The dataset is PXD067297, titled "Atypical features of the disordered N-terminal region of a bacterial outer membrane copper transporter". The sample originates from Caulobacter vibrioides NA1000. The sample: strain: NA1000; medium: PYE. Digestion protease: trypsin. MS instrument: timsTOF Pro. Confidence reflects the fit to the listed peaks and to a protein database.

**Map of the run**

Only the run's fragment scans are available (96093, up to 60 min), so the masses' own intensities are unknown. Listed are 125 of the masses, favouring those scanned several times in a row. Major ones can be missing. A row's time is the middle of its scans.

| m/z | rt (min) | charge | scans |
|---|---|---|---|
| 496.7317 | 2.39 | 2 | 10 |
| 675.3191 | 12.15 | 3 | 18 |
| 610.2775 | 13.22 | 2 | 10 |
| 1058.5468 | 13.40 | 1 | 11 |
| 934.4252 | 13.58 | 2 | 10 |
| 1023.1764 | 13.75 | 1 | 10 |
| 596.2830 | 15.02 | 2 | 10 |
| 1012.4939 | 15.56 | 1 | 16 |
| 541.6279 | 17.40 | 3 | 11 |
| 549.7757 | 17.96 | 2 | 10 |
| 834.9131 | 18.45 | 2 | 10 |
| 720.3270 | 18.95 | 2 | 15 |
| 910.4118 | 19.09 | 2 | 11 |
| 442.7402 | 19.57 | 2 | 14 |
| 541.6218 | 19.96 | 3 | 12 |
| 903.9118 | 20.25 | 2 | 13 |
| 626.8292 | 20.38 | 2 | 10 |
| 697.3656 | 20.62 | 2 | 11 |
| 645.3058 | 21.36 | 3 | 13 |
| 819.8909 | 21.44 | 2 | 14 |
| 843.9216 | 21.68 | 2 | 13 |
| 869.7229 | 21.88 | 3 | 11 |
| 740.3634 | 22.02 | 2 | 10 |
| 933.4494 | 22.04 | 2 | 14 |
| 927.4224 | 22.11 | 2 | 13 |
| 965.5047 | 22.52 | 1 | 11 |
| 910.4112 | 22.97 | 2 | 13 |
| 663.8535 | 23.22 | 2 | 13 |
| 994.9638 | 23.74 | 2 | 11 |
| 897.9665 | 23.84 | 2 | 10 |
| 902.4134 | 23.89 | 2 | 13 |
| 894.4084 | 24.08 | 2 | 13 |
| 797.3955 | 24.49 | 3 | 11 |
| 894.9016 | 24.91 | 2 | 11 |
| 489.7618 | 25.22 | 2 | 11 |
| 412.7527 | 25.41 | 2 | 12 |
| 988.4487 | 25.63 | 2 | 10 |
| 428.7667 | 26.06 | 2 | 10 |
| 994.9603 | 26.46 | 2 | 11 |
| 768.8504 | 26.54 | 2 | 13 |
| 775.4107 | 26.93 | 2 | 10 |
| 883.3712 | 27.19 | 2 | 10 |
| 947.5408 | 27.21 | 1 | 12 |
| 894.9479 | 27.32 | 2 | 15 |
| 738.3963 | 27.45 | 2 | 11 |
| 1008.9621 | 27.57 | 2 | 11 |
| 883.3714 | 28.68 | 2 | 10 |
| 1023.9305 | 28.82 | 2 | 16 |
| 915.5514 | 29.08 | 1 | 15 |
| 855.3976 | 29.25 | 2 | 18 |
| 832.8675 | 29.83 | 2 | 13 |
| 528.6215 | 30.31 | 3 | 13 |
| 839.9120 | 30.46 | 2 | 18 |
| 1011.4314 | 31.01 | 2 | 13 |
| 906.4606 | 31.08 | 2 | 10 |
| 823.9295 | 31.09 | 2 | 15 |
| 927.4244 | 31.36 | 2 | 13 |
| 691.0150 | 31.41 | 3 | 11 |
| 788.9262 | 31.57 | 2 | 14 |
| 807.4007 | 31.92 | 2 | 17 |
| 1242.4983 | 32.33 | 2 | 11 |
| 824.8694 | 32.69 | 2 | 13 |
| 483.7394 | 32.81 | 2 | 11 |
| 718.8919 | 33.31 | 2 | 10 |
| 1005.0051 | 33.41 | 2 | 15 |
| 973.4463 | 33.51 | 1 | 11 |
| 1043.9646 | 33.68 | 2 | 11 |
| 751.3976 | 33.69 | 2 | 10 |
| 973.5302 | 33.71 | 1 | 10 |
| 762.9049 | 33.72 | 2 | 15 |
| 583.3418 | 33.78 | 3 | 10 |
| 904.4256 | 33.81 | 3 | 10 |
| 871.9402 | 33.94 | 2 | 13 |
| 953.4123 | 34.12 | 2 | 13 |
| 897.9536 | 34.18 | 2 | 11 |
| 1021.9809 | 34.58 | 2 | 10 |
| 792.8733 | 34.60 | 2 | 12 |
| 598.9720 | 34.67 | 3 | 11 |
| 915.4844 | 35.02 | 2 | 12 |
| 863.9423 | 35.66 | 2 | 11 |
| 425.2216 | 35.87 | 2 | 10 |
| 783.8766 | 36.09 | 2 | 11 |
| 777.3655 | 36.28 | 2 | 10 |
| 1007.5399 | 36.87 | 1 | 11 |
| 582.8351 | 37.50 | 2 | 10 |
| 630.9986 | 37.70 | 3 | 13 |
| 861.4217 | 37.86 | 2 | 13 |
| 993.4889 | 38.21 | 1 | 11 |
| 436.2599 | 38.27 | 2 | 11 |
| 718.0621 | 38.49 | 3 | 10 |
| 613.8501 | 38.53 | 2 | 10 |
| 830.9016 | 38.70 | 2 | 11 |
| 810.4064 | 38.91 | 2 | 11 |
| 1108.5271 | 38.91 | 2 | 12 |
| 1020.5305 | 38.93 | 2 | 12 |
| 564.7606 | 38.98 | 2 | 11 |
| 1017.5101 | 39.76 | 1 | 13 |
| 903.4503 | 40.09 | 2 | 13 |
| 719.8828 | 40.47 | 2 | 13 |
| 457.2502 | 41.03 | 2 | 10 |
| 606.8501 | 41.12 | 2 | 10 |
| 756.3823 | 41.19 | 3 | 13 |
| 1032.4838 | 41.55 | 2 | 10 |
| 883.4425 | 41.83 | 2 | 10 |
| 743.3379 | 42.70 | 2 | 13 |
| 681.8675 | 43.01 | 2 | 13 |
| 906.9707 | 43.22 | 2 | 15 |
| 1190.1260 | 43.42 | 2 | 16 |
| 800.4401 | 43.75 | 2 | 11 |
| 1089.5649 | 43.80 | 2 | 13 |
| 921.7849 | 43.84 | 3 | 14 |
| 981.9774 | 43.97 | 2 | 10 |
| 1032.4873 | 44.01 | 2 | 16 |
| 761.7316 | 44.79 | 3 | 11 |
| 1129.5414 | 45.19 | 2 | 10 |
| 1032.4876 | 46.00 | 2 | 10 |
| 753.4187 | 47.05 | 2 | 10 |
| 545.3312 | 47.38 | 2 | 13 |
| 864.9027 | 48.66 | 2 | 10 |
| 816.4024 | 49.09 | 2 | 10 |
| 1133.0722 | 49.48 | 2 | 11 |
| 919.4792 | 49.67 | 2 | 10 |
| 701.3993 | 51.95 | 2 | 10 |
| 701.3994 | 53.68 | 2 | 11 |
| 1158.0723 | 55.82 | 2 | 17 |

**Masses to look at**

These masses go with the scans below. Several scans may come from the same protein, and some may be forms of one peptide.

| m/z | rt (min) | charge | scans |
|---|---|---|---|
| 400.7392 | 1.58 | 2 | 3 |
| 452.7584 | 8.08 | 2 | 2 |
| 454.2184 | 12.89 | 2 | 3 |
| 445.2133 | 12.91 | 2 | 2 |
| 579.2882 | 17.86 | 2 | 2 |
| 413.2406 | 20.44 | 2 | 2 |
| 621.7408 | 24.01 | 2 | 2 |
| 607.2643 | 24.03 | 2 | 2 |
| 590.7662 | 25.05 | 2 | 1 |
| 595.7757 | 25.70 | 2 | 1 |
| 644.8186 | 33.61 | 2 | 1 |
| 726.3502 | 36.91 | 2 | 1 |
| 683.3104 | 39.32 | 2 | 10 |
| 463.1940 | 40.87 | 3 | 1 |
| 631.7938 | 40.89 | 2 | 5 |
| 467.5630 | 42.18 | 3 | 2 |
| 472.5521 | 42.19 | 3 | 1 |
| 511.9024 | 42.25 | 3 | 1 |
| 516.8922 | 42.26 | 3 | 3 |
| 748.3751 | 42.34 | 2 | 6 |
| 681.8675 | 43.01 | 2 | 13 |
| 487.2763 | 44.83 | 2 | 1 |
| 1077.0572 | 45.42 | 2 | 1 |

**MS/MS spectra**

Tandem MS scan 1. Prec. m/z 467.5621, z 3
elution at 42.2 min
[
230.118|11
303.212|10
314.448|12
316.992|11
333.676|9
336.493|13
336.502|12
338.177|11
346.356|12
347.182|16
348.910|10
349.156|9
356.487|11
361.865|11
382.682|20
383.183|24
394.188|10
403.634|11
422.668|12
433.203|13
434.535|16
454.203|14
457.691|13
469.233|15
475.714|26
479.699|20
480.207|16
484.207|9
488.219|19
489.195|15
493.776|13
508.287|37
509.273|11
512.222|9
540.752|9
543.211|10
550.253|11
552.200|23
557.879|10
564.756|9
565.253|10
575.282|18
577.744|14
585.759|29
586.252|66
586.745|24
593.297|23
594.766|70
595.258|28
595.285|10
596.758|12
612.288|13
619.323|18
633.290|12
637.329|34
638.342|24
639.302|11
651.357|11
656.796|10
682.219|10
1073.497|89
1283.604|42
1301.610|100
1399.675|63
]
Candidate: VLDVLADEGYIR with a calcium ion in place of two protons (+37.947 Da) (unlocalised)
Probability: 0.40
Source protein: Small ribosomal subunit protein uS8 (rpsH, B8H4E8), if the peptide is right
Marked peaks: {"y11": 1301.610, "y9": 1073.497, "y10^2+": 594.766, "y10-NH3^2+": 586.252, "y11-H2O": 1283.604, "y4": 508.287, "y5": 637.329, "y10-H2O^2+": 585.759, "y5-H2O": 619.323}

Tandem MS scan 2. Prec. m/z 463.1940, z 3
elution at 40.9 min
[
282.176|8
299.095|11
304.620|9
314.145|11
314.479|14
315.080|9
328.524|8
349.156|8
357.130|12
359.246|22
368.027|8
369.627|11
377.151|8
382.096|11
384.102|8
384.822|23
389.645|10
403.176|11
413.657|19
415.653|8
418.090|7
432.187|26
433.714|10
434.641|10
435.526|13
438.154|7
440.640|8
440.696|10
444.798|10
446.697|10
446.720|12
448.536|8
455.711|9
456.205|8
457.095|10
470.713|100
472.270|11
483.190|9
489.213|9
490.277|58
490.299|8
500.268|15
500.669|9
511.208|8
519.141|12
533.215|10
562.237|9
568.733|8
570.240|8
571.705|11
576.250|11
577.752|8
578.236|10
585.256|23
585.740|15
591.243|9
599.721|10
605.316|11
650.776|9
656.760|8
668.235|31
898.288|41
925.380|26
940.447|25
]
Candidate: SMNDPLSDMIAR plus a calcium ion in place of two protons (+37.947 Da), site not determined
Probability: 0.40
Source protein: Small ribosomal subunit protein uS8 (rpsH, B8H4E8), if the peptide is right
Marked peaks: {"y4": 490.277, "b8": 898.288, "y10^2+": 585.256, "y3": 359.246, "y4-H2O": 472.270, "y5": 605.316, "y10-H2O^2+": 576.250, "y11^2+": 650.776}

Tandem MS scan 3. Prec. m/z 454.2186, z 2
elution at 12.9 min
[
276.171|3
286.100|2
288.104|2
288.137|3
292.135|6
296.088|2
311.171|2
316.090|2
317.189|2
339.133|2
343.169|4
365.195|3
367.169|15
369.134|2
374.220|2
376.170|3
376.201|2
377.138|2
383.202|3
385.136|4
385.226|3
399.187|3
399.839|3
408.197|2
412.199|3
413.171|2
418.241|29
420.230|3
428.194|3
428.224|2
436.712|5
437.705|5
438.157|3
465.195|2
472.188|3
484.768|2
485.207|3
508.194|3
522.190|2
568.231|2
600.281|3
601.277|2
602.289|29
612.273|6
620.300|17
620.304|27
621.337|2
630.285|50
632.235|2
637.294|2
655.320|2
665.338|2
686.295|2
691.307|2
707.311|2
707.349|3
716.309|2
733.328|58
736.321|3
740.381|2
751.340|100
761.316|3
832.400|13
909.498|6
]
Candidate: GVMSDTAAR
Probability: 0.95
Source protein: Small ribosomal subunit protein uS8 (rpsH, B8H4E8)
Marked peaks: {"y7": 751.340, "b8": 733.328, "y6-H2O": 602.289, "y4": 418.241, "y6": 620.300, "y7-H2O^2+": 367.169, "y8-H2O": 832.400, "y7^2+": 376.170, "b3": 288.137, "b5-H2O": 472.188, "y3": 317.189}

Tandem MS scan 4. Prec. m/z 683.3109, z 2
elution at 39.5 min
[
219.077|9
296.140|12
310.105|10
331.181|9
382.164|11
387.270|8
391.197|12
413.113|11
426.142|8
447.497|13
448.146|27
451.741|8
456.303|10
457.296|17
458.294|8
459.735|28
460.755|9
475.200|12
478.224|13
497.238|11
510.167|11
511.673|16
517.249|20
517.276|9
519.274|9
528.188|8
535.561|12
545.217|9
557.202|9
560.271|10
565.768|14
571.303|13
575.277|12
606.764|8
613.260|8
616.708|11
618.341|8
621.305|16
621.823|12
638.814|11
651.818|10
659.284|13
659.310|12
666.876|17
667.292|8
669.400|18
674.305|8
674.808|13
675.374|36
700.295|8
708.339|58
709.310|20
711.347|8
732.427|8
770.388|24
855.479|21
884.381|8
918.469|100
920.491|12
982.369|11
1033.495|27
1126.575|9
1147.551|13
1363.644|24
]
Candidate: SMNDPLSDM[+15.9949]IAR
Probability: 0.90
Source protein: Small ribosomal subunit protein uS8 (rpsH, B8H4E8)
Marked peaks: {"y8": 918.469, "y6": 708.339, "y8^2+": 459.735, "y9": 1033.495, "b4": 448.146, "y9^2+": 517.249, "y5": 621.305, "y10-NH3^2+": 565.768, "prec-NH3^2+": 674.808, "y10": 1147.551, "b2": 219.077, "prec-H2O^2+": 674.305}

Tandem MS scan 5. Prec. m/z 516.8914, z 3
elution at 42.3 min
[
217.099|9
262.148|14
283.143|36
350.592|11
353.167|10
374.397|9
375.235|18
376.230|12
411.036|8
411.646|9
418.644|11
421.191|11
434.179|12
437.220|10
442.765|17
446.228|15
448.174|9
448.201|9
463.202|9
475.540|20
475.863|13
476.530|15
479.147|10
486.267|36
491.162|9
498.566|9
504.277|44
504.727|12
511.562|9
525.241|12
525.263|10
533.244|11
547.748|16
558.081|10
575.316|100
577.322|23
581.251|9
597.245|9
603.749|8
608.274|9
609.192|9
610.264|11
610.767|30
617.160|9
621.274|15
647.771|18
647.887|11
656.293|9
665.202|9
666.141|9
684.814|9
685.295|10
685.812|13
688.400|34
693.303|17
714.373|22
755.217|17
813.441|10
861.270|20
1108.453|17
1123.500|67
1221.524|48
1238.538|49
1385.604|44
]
Candidate: YFDGEPVIAEISR, carrying an iron(III) ion in place of three protons (+52.911 Da) at an undetermined site
Probability: 0.90
Source protein: Small ribosomal subunit protein uS8 (rpsH, B8H4E8)
Marked peaks: {"y5": 575.316, "y10": 1123.500, "y11": 1238.538, "y12": 1385.604, "y4": 504.277, "y4-H2O": 486.267, "a2": 283.143, "y6": 688.400, "y11-H2O^2+": 610.767, "b7": 861.270, "y3": 375.235, "y12^2+": 693.303, "y8^2+": 442.765, "y2": 262.148}

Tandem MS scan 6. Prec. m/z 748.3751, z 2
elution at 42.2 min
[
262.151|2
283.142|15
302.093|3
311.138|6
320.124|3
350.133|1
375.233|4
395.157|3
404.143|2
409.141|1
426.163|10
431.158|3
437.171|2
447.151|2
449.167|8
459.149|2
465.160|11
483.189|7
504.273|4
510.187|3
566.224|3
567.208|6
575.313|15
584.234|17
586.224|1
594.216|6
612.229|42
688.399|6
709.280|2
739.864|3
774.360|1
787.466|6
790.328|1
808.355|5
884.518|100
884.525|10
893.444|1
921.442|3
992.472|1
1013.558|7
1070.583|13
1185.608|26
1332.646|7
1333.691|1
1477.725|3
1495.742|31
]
Against scan 5, the neutral mass is about 52.92 Da lighter. Recurring here: scan 5's y2, y3, y4, y5 and y6. Shifted by that mass: that scan's b7 to 808.355, y10 to 1070.583, y11 to 1185.608.
Candidate: YFDGEPVIAEISR
Probability: 0.99
Source protein: Small ribosomal subunit protein uS8 (rpsH, B8H4E8)
Marked peaks: {"y8": 884.518, "b5": 612.229, "prec": 1495.742, "y11": 1185.608, "a5": 584.234, "a2": 283.142, "y5": 575.313, "y10": 1070.583, "b3": 426.163, "internal-FDGE": 449.167, "b4": 483.189, "y9": 1013.558, "b5-H2O": 594.216, "b2": 311.138, "y6": 688.399, "y7": 787.466, "b7": 808.355, "y4": 504.273, "y3": 375.233, "b8": 921.442, "internal-FDG": 320.124, "prec-NH3^2+": 739.864, "b6": 709.280, "y2": 262.151, "b9": 992.472, "a8": 893.444, "b7-H2O": 790.328}

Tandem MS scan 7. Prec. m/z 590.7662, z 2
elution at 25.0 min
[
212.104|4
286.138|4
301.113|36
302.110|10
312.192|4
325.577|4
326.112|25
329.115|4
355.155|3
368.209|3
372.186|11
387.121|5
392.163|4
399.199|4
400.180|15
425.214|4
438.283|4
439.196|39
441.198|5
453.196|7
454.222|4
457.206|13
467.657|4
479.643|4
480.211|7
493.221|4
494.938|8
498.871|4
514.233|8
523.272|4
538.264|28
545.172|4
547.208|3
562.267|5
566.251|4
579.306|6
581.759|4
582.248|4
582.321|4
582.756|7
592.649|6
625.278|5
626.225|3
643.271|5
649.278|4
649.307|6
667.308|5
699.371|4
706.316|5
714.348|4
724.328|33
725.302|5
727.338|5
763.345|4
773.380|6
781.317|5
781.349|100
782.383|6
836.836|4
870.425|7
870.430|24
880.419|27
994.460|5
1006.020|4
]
Candidate: DANVGGEVLC[+47.9847]R
Probability: 0.90
Source protein: Small ribosomal subunit protein uS8 (rpsH, B8H4E8)
Marked peaks: {"y7": 781.349, "y3": 439.196, "b3": 301.113, "y6": 724.328, "y4": 538.264, "y8": 880.419, "y2": 326.112, "b4": 400.180, "b5": 457.206, "a4": 372.186, "y5": 667.308, "b8-NH3": 725.302, "y6-H2O": 706.316, "y9": 994.460, "b7": 643.271, "internal-GEV": 286.138, "prec-H2O^2+": 581.759, "prec-NH3^2+": 582.248, "y7-H2O": 763.345}

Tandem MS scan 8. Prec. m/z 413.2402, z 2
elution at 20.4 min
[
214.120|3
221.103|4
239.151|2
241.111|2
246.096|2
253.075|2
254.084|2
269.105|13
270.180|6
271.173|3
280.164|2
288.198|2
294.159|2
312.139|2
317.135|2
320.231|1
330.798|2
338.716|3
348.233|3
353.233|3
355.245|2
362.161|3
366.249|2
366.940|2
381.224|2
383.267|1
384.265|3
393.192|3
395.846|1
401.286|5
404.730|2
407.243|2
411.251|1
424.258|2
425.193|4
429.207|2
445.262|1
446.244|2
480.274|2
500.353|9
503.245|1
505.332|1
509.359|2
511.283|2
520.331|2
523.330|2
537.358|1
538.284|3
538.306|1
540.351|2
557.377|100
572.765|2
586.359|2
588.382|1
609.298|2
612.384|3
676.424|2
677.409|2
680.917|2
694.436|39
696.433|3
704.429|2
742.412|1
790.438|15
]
Candidate: MHGVLLR
Probability: 0.99
Source protein: Glycosyltransferase involved in cell wall biogenesis (CCNA_01392, A0A0H3C6E9)
Marked peaks: {"y5": 557.377, "y6": 694.436, "b2": 269.105, "y4": 500.353, "internal-GVL": 270.180, "y3": 401.286, "b4": 425.193, "y2-NH3": 271.173, "b5": 538.284, "y3-NH3": 384.265, "prec-NH3^2+": 404.730, "a2": 241.111, "y6-NH3": 677.409, "y2": 288.198, "y5-NH3": 540.351}

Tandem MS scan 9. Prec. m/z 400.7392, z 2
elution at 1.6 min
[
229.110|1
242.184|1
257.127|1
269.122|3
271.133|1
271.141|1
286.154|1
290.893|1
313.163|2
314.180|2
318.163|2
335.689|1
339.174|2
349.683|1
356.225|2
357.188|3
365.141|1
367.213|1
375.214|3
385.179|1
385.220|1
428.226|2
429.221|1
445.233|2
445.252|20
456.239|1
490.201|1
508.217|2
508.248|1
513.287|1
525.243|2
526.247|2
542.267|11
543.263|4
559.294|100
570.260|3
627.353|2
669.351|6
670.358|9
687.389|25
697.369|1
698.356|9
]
Candidate: IKNAAQR
Probability: 0.90
Source protein: Small ribosomal subunit protein uS8 (rpsH, B8H4E8)
Marked peaks: {"y5": 559.294, "y6": 687.389, "y4": 445.252, "y5-NH3": 542.267, "y6-NH3": 670.358, "y3-NH3": 357.188, "y4-NH3": 428.226, "internal-KNA": 314.180, "b3": 356.225, "y6-NH3^2+": 335.689, "internal-KNAA": 385.220, "y2-NH3": 286.154, "internal-AAQ": 271.141, "internal-NAAQ": 385.179, "b2": 242.184}

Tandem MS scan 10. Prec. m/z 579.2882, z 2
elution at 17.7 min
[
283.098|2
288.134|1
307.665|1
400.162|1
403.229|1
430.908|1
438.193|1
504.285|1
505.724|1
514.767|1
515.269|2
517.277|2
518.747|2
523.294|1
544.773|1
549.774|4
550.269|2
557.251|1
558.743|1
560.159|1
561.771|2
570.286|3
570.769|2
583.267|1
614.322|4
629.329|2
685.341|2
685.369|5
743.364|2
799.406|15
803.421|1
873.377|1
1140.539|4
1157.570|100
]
Candidate: EGWREPVER
Probability: 0.90
Source protein: Glycosyltransferase involved in cell wall biogenesis (CCNA_01392, A0A0H3C6E9)
Marked peaks: {"prec": 1157.570, "prec-H2O^2+": 570.286, "prec-NH3^2+": 570.769, "y5": 629.329, "y8^2+": 514.767, "y3": 403.229}

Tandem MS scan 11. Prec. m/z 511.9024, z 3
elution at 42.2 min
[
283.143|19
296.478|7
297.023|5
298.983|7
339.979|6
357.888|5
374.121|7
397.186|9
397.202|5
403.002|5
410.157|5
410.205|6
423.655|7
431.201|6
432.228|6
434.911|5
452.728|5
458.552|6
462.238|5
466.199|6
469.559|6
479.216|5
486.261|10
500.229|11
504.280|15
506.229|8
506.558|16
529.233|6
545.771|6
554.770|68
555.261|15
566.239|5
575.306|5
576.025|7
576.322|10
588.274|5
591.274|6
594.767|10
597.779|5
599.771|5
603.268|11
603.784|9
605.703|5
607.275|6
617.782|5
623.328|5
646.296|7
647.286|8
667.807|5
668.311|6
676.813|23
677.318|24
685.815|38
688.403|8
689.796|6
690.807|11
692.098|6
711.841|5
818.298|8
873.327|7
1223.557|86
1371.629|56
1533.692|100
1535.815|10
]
Compared with scan 6, this peptide measures about 37.95 Da heavier. Recurring here: scan 6's y4, y5 and y6. Moved by the same mass: scan 6's y11 to 1223.557.
Candidate: YFDGEPVIAEISR plus a calcium ion in place of two protons (+37.947 Da), site not determined
Probability: 0.90
Source protein: Small ribosomal subunit protein uS8 (rpsH, B8H4E8)
Marked peaks: {"prec": 1533.692, "y11": 1223.557, "y10^2+": 554.770, "y12^2+": 685.815, "y12-H2O^2+ 13C": 677.318, "y12-H2O^2+": 676.813, "a2": 283.143, "y4": 504.280, "y11-H2O^2+": 603.268, "y4-H2O": 486.261, "y6": 688.403, "prec-NH3^3+": 506.229, "y10-H2O^2+": 545.771, "y5": 575.306}

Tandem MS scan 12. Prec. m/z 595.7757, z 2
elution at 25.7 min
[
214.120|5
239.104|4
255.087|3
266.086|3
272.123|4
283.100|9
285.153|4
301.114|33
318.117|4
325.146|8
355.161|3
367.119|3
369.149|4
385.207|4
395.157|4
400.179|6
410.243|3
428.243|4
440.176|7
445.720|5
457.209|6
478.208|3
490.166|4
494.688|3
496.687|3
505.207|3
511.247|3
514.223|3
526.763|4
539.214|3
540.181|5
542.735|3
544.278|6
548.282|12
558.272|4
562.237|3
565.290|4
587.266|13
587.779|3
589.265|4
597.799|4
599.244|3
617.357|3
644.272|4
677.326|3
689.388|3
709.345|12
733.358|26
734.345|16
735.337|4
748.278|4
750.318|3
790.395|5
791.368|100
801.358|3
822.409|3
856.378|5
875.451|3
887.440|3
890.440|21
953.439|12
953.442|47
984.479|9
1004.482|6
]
Candidate: no confident match

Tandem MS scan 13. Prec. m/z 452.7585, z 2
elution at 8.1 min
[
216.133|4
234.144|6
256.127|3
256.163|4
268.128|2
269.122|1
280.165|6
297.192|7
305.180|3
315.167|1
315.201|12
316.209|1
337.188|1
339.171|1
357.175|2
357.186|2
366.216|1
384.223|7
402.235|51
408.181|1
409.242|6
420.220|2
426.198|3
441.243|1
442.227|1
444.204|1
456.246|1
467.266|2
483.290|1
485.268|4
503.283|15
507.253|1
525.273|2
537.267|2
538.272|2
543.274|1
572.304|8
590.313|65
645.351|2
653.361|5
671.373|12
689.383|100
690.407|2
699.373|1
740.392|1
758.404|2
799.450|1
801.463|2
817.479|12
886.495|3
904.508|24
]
Candidate: SKVSTPASK
Probability: 0.99
Source protein: Small ribosomal subunit protein uS8 (rpsH, B8H4E8)
Marked peaks: {"y7": 689.383, "y6": 590.313, "b4": 402.235, "prec": 904.508, "b5": 503.283, "b3": 315.201, "b7": 671.373, "y8": 817.479, "y6-H2O": 572.304, "b3-H2O": 297.192, "b4-H2O": 384.223, "y2": 234.144, "y8^2+": 409.242, "b7-H2O": 653.361, "b5-H2O": 485.268, "b2": 216.133, "internal-PAS": 256.127, "y3": 305.180, "internal-STPA": 357.175, "b8": 758.404, "b8-H2O": 740.392}

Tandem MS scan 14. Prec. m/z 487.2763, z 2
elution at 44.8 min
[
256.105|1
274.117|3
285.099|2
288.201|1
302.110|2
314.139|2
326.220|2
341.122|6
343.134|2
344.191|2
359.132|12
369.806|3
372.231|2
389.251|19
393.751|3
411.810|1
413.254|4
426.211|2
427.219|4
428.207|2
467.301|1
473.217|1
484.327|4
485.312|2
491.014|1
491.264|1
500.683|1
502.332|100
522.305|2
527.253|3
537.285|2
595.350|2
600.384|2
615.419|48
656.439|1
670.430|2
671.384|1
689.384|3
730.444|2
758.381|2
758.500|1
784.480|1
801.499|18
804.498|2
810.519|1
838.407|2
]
Candidate: GDWILTLR
Probability: 0.99
Source protein: Glycosyltransferase involved in cell wall biogenesis (CCNA_01392, A0A0H3C6E9)
Marked peaks: {"y4": 502.332, "y5": 615.419, "y3": 389.251, "y6": 801.499, "b3": 359.132, "b3-H2O": 341.122, "y4-H2O": 484.327, "internal-WIL": 413.254, "y3-NH3": 372.231, "y4-NH3": 485.312, "y6-NH3": 784.480, "y2": 288.201}

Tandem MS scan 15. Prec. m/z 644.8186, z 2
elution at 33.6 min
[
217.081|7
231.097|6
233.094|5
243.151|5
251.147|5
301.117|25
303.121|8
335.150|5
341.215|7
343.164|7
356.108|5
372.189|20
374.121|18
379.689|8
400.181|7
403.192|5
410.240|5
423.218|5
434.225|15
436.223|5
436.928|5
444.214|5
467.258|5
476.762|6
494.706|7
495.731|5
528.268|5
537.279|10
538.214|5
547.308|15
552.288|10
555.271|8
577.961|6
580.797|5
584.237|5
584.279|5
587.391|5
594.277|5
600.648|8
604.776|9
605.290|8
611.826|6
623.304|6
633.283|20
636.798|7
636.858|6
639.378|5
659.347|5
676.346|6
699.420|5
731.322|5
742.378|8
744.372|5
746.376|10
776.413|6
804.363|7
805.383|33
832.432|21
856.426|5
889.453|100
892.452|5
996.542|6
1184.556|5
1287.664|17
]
Compared with scan 7, the neutral mass is about 108.10 Da heavier. Shared peaks include that scan's b3 and b4. Shifted by that mass: scan 7's y2 to 434.225 (y3 here), y3 to 547.308 (y4 here), y6 to 832.432 (y7 here), y7 to 889.453 (y8 here).
Candidate: DANVGGEVLC[+57.0215]RV
Probability: 0.75
Source protein: Small ribosomal subunit protein uS8 (rpsH, B8H4E8), if the peptide is right
Marked peaks: {"y8": 889.453, "b3": 301.117, "y7": 832.432, "a4": 372.189, "y3": 434.225, "y4": 547.308, "b4": 400.181, "internal-VGGE": 343.164, "y8-H2O^2+": 436.223}

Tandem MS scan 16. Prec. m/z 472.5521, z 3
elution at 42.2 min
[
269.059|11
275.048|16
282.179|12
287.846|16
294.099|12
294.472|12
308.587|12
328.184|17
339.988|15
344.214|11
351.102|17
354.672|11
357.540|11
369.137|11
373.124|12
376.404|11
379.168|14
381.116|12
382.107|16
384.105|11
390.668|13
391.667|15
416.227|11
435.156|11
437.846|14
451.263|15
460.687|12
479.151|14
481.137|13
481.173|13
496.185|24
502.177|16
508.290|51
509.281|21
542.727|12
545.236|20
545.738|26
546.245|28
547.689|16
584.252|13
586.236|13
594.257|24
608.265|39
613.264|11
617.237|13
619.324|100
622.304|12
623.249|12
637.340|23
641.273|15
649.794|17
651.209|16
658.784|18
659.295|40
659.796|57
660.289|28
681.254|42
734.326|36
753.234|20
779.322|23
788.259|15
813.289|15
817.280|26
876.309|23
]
Candidate: VLDVLADEGYIR, carrying an iron(III) ion in place of three protons (+52.911 Da) at an undetermined site
Probability: 0.90
Source protein: Small ribosomal subunit protein uS8 (rpsH, B8H4E8)
Marked peaks: {"y5-H2O": 619.324, "y4": 508.290, "y5": 637.340, "b7": 779.322, "y7": 876.309, "y11^2+": 658.784, "b3": 328.184, "y11-H2O^2+": 649.794, "y3": 451.263}

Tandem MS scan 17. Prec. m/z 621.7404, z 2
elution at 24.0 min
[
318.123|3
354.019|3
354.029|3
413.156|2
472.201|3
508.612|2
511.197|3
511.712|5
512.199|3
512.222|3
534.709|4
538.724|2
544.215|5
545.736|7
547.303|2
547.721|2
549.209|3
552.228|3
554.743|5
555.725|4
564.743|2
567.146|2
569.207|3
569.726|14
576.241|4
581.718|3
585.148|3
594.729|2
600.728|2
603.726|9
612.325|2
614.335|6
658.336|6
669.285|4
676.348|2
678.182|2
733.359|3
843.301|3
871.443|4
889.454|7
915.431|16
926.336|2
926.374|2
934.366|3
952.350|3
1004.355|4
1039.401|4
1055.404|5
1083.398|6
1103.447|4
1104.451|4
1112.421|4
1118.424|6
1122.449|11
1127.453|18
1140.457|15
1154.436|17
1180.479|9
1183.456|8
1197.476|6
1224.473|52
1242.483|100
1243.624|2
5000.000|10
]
Candidate: DANVGGEVLC[+57.0215]R with an iron(III) ion in place of three protons (+52.911 Da) (unlocalised)
Probability: 0.40
Source protein: Small ribosomal subunit protein uS8 (rpsH, B8H4E8), if the peptide is right
Marked peaks: {"prec": 1242.483, "y8": 889.454, "y5-H2O": 658.336, "y8-H2O": 871.443, "y2-NH3": 318.123, "b3": 354.029, "y6": 733.359, "y5": 676.348, "y4": 547.303, "b6": 567.146, "b7-H2O": 678.182}

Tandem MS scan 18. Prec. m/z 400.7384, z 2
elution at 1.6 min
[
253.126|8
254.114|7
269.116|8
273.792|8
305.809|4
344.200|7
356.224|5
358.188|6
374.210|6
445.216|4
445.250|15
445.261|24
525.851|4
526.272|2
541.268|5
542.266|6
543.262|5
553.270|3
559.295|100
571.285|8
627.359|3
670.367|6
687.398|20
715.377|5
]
The same precursor as scan 9 and at about the same time. The peaks in common include that scan's b3, y4, y5 and y6.
Candidate: IKNAAQR
Probability: 0.98
Source protein: Small ribosomal subunit protein uS8 (rpsH, B8H4E8)
Marked peaks: {"y5": 559.295, "y6": 687.398, "y4": 445.250, "y6^2+": 344.200, "y5-NH3": 542.266, "y6-NH3": 670.367, "y3": 374.210, "b3": 356.224}

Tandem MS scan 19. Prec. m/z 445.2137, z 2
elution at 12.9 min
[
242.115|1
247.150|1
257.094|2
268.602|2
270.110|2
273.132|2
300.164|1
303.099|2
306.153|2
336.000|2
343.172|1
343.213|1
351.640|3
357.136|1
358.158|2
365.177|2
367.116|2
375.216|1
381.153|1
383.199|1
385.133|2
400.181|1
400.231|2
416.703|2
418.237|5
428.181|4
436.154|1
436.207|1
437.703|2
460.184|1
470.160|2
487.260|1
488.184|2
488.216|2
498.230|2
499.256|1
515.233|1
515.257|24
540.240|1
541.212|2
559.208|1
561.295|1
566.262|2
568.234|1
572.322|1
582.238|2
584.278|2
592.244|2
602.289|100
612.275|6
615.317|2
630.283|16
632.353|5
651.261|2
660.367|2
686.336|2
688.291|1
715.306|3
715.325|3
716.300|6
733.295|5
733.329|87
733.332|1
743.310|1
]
Against scan 3, this peptide measures about 18.01 Da lighter. Recurring here: scan 3's y4. Moved by the same mass: scan 3's b8 to 715.306, y6 to 602.289, y7 to 733.329.
Candidate: GVMSD[-18.0106]TAAR
Probability: 0.75
Could also be: GVMSDT[-18.0106]AAR 0.15
The site of the modification is ambiguous.
Source protein: Small ribosomal subunit protein uS8 (rpsH, B8H4E8)
Marked peaks (top candidate): {"y6": 602.289, "y7": 733.329, "y5": 515.257, "y7-NH3": 716.300, "y4": 418.237, "b8": 715.306, "y7-H2O": 715.325, "internal-D[-18.0106]TA": 270.110, "y6-H2O": 584.278, "y4-H2O": 400.231, "y5-NH3": 498.230, "y8^2+": 416.703, "y3-NH3": 300.164, "prec-H2O^2+": 436.207}

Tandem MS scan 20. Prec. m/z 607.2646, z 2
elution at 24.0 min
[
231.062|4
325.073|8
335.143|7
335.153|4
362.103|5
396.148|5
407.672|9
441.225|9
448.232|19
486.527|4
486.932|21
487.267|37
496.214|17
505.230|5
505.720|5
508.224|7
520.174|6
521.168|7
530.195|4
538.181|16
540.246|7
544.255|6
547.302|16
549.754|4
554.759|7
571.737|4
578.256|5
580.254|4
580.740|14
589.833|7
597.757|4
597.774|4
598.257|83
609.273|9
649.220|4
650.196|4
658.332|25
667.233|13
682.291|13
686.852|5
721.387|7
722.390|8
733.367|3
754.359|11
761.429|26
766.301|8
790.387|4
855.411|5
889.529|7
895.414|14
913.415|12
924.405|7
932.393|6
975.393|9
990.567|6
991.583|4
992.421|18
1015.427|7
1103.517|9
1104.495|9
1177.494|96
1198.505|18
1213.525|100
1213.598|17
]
Candidate: DANVGGEVLC[+57.0215]R, carrying an aluminium ion in place of three protons (+23.958 Da) at an undetermined site
Probability: 0.90
Source protein: Small ribosomal subunit protein uS8 (rpsH, B8H4E8)
Marked peaks: {"prec": 1213.525, "prec-H2O^2+": 598.257, "y5-H2O": 658.332, "y3": 448.232, "y4": 547.302, "b6": 538.181, "b7": 667.233, "b8": 766.301, "b3": 325.073, "b6-H2O": 520.174, "y2": 335.153, "b7-H2O": 649.220, "y7": 790.387, "b7-NH3": 650.196, "y6": 733.367}

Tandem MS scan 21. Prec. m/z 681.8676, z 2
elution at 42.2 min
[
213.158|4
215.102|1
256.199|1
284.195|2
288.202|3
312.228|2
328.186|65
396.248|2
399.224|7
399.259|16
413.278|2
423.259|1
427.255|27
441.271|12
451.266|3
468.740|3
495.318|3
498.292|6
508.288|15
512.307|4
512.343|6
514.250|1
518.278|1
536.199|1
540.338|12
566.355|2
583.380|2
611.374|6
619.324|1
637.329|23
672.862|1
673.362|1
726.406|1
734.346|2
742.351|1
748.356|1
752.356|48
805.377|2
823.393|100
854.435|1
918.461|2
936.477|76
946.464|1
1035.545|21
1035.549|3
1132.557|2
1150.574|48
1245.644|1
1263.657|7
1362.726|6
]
Relative to scan 16, the neutral mass is about 52.91 Da lighter. Recurring here: scan 16's b3, y3, y4 and y5. Moved by the same mass: that scan's b7 to 726.406, y7 to 823.393.
Candidate: VLDVLADEGYIR
Probability: 0.99
Source protein: Small ribosomal subunit protein uS8 (rpsH, B8H4E8)
Marked peaks: {"y7": 823.393, "y8": 936.477, "b3": 328.186, "y6": 752.356, "y10": 1150.574, "b4": 427.255, "y5": 637.329, "y9": 1035.545, "a4": 399.259, "y4": 508.288, "b5": 540.338, "internal-LDVL": 441.271, "y11": 1263.657, "internal-DVLA": 399.224, "a5": 512.343, "prec": 1362.726, "b6": 611.374, "b2": 213.158, "y3": 451.266, "y8^2+": 468.740, "y2": 288.202, "internal-VLA": 284.195, "y8-H2O": 918.461, "y7-H2O": 805.377, "y10-H2O": 1132.557, "a6": 583.380, "y6-H2O": 734.346, "y5-H2O": 619.324, "prec-H2O^2+ 13C": 673.362, "b7": 726.406, "prec-H2O^2+": 672.862, "y9^2+": 518.278, "internal-DV": 215.102, "y11-H2O": 1245.644}

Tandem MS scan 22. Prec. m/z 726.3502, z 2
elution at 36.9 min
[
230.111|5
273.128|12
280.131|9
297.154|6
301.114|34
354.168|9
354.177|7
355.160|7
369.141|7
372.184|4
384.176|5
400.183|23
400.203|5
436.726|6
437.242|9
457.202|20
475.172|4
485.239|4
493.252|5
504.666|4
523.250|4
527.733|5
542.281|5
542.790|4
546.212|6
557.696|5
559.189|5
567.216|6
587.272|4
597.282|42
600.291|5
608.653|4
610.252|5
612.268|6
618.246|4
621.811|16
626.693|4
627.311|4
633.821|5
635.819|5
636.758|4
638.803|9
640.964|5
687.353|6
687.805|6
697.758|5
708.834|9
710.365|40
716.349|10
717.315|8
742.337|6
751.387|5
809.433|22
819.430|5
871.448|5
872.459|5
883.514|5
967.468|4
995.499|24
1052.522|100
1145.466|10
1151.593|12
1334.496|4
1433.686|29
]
Relative to scan 7, the neutral mass is about 271.17 Da heavier. Recurring here: scan 7's b3, b4 and b5. Shifted by that mass: that scan's y2 to 597.282 (y4 here), y3 to 710.365 (y5 here), y4 to 809.433 (y6 here), y6 to 995.499 (y8 here), y7 to 1052.522 (y9 here).
Candidate: DANVGGEVLC[+57.0215]RVY
Probability: 0.99
Source protein: Small ribosomal subunit protein uS8 (rpsH, B8H4E8)
Marked peaks: {"y9": 1052.522, "y4": 597.282, "y5": 710.365, "b3": 301.114, "y8": 995.499, "b4": 400.183, "y6": 809.433, "b5": 457.202, "y10": 1151.593, "b8": 742.337, "b12^2+": 635.819}

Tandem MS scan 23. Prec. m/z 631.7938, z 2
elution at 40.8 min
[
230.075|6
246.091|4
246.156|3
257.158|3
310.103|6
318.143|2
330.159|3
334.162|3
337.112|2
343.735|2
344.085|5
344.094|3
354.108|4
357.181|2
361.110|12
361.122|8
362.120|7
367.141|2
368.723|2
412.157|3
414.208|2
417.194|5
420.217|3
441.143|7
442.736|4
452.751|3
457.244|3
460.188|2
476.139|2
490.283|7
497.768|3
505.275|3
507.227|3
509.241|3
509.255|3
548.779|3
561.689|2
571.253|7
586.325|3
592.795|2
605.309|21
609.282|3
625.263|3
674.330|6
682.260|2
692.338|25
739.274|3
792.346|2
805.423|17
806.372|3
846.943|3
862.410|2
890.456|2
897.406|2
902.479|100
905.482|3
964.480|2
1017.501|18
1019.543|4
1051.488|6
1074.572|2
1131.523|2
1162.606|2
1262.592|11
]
Candidate: MNDPLSDMIAR
Probability: 0.99
Source protein: Small ribosomal subunit protein uS8 (rpsH, B8H4E8)
Marked peaks: {"y8": 902.479, "y6": 692.338, "y5": 605.309, "y9": 1017.501, "y7": 805.423, "prec": 1262.592, "b3": 361.122, "y4": 490.283, "b5": 571.253, "b4-NH3": 441.143, "internal-ND": 230.075, "y6-H2O": 674.330, "b2": 246.091, "y8-H2O^2+": 442.736, "y2": 246.156, "y9^2+": 509.255, "b3-NH3": 344.094}

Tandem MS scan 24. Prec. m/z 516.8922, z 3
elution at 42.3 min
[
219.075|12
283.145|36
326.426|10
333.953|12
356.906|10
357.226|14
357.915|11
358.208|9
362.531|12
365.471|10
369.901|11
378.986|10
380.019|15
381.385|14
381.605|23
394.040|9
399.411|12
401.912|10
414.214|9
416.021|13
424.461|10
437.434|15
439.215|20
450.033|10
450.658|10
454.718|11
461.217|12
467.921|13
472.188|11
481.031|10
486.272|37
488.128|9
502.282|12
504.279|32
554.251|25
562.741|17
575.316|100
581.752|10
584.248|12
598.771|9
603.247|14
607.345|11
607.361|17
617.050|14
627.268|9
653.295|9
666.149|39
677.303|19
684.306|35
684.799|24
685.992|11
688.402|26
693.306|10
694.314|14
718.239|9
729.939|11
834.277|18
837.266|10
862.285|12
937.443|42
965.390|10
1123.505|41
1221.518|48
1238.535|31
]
The same precursor as scan 5 and at about the same time. The peaks in common include that scan's y4, y5, y6, y10, y11 and y12^2+.
Candidate: YFDGEPVIAEISR plus an iron(III) ion in place of three protons (+52.911 Da), site not determined
Probability: 0.90
Source protein: Small ribosomal subunit protein uS8 (rpsH, B8H4E8)
Marked peaks: {"y5": 575.316, "y11-NH3": 1221.518, "y10": 1123.505, "y4-H2O": 486.272, "a2": 283.145, "y12-H2O^2+": 684.306, "y4": 504.279, "y11": 1238.535, "y6": 688.402, "y12-NH3^2+": 684.799, "y3-H2O": 357.226, "y12^2+": 693.306, "y3-NH3": 358.208}

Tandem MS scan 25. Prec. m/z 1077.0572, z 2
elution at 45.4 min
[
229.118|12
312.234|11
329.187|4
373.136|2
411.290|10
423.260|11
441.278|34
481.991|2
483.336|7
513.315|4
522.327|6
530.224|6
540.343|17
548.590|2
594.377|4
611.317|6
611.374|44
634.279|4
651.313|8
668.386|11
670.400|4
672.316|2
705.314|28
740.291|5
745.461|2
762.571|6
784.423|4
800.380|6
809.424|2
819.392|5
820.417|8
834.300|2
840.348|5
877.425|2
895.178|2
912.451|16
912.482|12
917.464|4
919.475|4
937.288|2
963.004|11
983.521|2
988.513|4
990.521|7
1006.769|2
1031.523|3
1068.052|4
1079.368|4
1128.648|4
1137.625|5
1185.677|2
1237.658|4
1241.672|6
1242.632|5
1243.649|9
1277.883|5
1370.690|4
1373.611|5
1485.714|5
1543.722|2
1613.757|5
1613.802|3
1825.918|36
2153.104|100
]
Candidate: EVVLVAGDEPGVAVLAEDSGAR
Probability: 0.99
Source protein: Glycosyltransferase involved in cell wall biogenesis (CCNA_01392, A0A0H3C6E9)
Marked peaks: {"prec": 2153.104, "b6": 611.374, "y19": 1825.918, "b4": 441.278, "y7": 705.314, "b5": 540.343, "b2": 229.118, "b9": 912.482, "b4-H2O": 423.260, "b7": 668.386, "y20^2+": 963.004, "b5-H2O": 522.327, "y8-H2O": 800.380, "y13": 1241.672, "y17": 1613.757, "y15": 1485.714, "y6": 634.279, "y14": 1370.690, "prec-H2O^2+": 1068.052, "y9": 917.464, "y10": 988.513, "internal-AGDE": 373.136}

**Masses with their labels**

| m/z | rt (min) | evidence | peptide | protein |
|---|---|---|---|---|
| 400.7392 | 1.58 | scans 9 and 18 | IKNAAQR | rpsH |
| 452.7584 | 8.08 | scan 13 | SKVSTPASK | rpsH |
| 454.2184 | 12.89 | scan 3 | GVMSDTAAR | rpsH |
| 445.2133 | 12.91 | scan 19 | GVMSD[-18.0106]TAAR (site uncertain) | rpsH |
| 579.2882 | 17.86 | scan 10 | EGWREPVER | Glycosyltransferase involved in cell wall biogenesis (A0A0H3C6E9) |
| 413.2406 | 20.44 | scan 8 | MHGVLLR | Glycosyltransferase involved in cell wall biogenesis (A0A0H3C6E9) |
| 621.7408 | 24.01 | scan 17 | DANVGGEVLC[+57.0215]R, carrying an iron(III) ion in place of three protons (+52.911 Da) at an undetermined site (only a guess) | rpsH, if the peptide is right |
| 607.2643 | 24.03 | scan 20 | DANVGGEVLC[+57.0215]R + an aluminium ion in place of three protons (+23.958 Da) (site open) | rpsH |
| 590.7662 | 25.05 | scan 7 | DANVGGEVLC[+47.9847]R | rpsH |
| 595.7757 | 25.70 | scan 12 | no label | - |
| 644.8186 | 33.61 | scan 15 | DANVGGEVLC[+57.0215]RV (uncertain) | rpsH, if the peptide is right |
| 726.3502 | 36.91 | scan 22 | DANVGGEVLC[+57.0215]RVY | rpsH |
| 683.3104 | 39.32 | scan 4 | SMNDPLSDM[+15.9949]IAR | rpsH |
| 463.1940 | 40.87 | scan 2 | SMNDPLSDMIAR and a calcium ion in place of two protons (+37.947 Da), position not fixed by the fragments (only a guess) | rpsH, if the peptide is right |
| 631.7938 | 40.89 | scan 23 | MNDPLSDMIAR | rpsH |
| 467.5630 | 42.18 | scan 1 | VLDVLADEGYIR with a calcium ion in place of two protons (+37.947 Da) (unlocalised) (only a guess) | rpsH, if the peptide is right |
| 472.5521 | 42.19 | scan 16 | VLDVLADEGYIR with an iron(III) ion in place of three protons (+52.911 Da) (unlocalised) | rpsH |
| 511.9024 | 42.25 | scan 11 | YFDGEPVIAEISR, carrying a calcium ion in place of two protons (+37.947 Da) at an undetermined site | rpsH |
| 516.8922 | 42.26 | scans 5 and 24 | YFDGEPVIAEISR with an iron(III) ion in place of three protons (+52.911 Da) (unlocalised) | rpsH |
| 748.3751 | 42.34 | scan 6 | YFDGEPVIAEISR | rpsH |
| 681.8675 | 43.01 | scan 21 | VLDVLADEGYIR | rpsH |
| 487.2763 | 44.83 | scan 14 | GDWILTLR | Glycosyltransferase involved in cell wall biogenesis (A0A0H3C6E9) |
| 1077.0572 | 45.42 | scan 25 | EVVLVAGDEPGVAVLAEDSGAR | Glycosyltransferase involved in cell wall biogenesis (A0A0H3C6E9) |

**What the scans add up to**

- Scans 3, 4, 5, 6, 7, 9, 11, 13, 16, 18, 19, 20, 21, 22, 23 and 24: 9 peptides of Small ribosomal subunit protein uS8 (rpsH, B8H4E8). These scans cover residues 2-20, 23-31, 36-47, 67-79 and 111-132 of its 132 residues. Scans 1, 2, 15 and 17 may belong here too.
- Scans 8, 10, 14 and 25: 4 peptides of Glycosyltransferase involved in cell wall biogenesis (CCNA_01392, A0A0H3C6E9). These scans cover residues 33-54, 75-82, 89-97 and 123-129 of its 155 residues.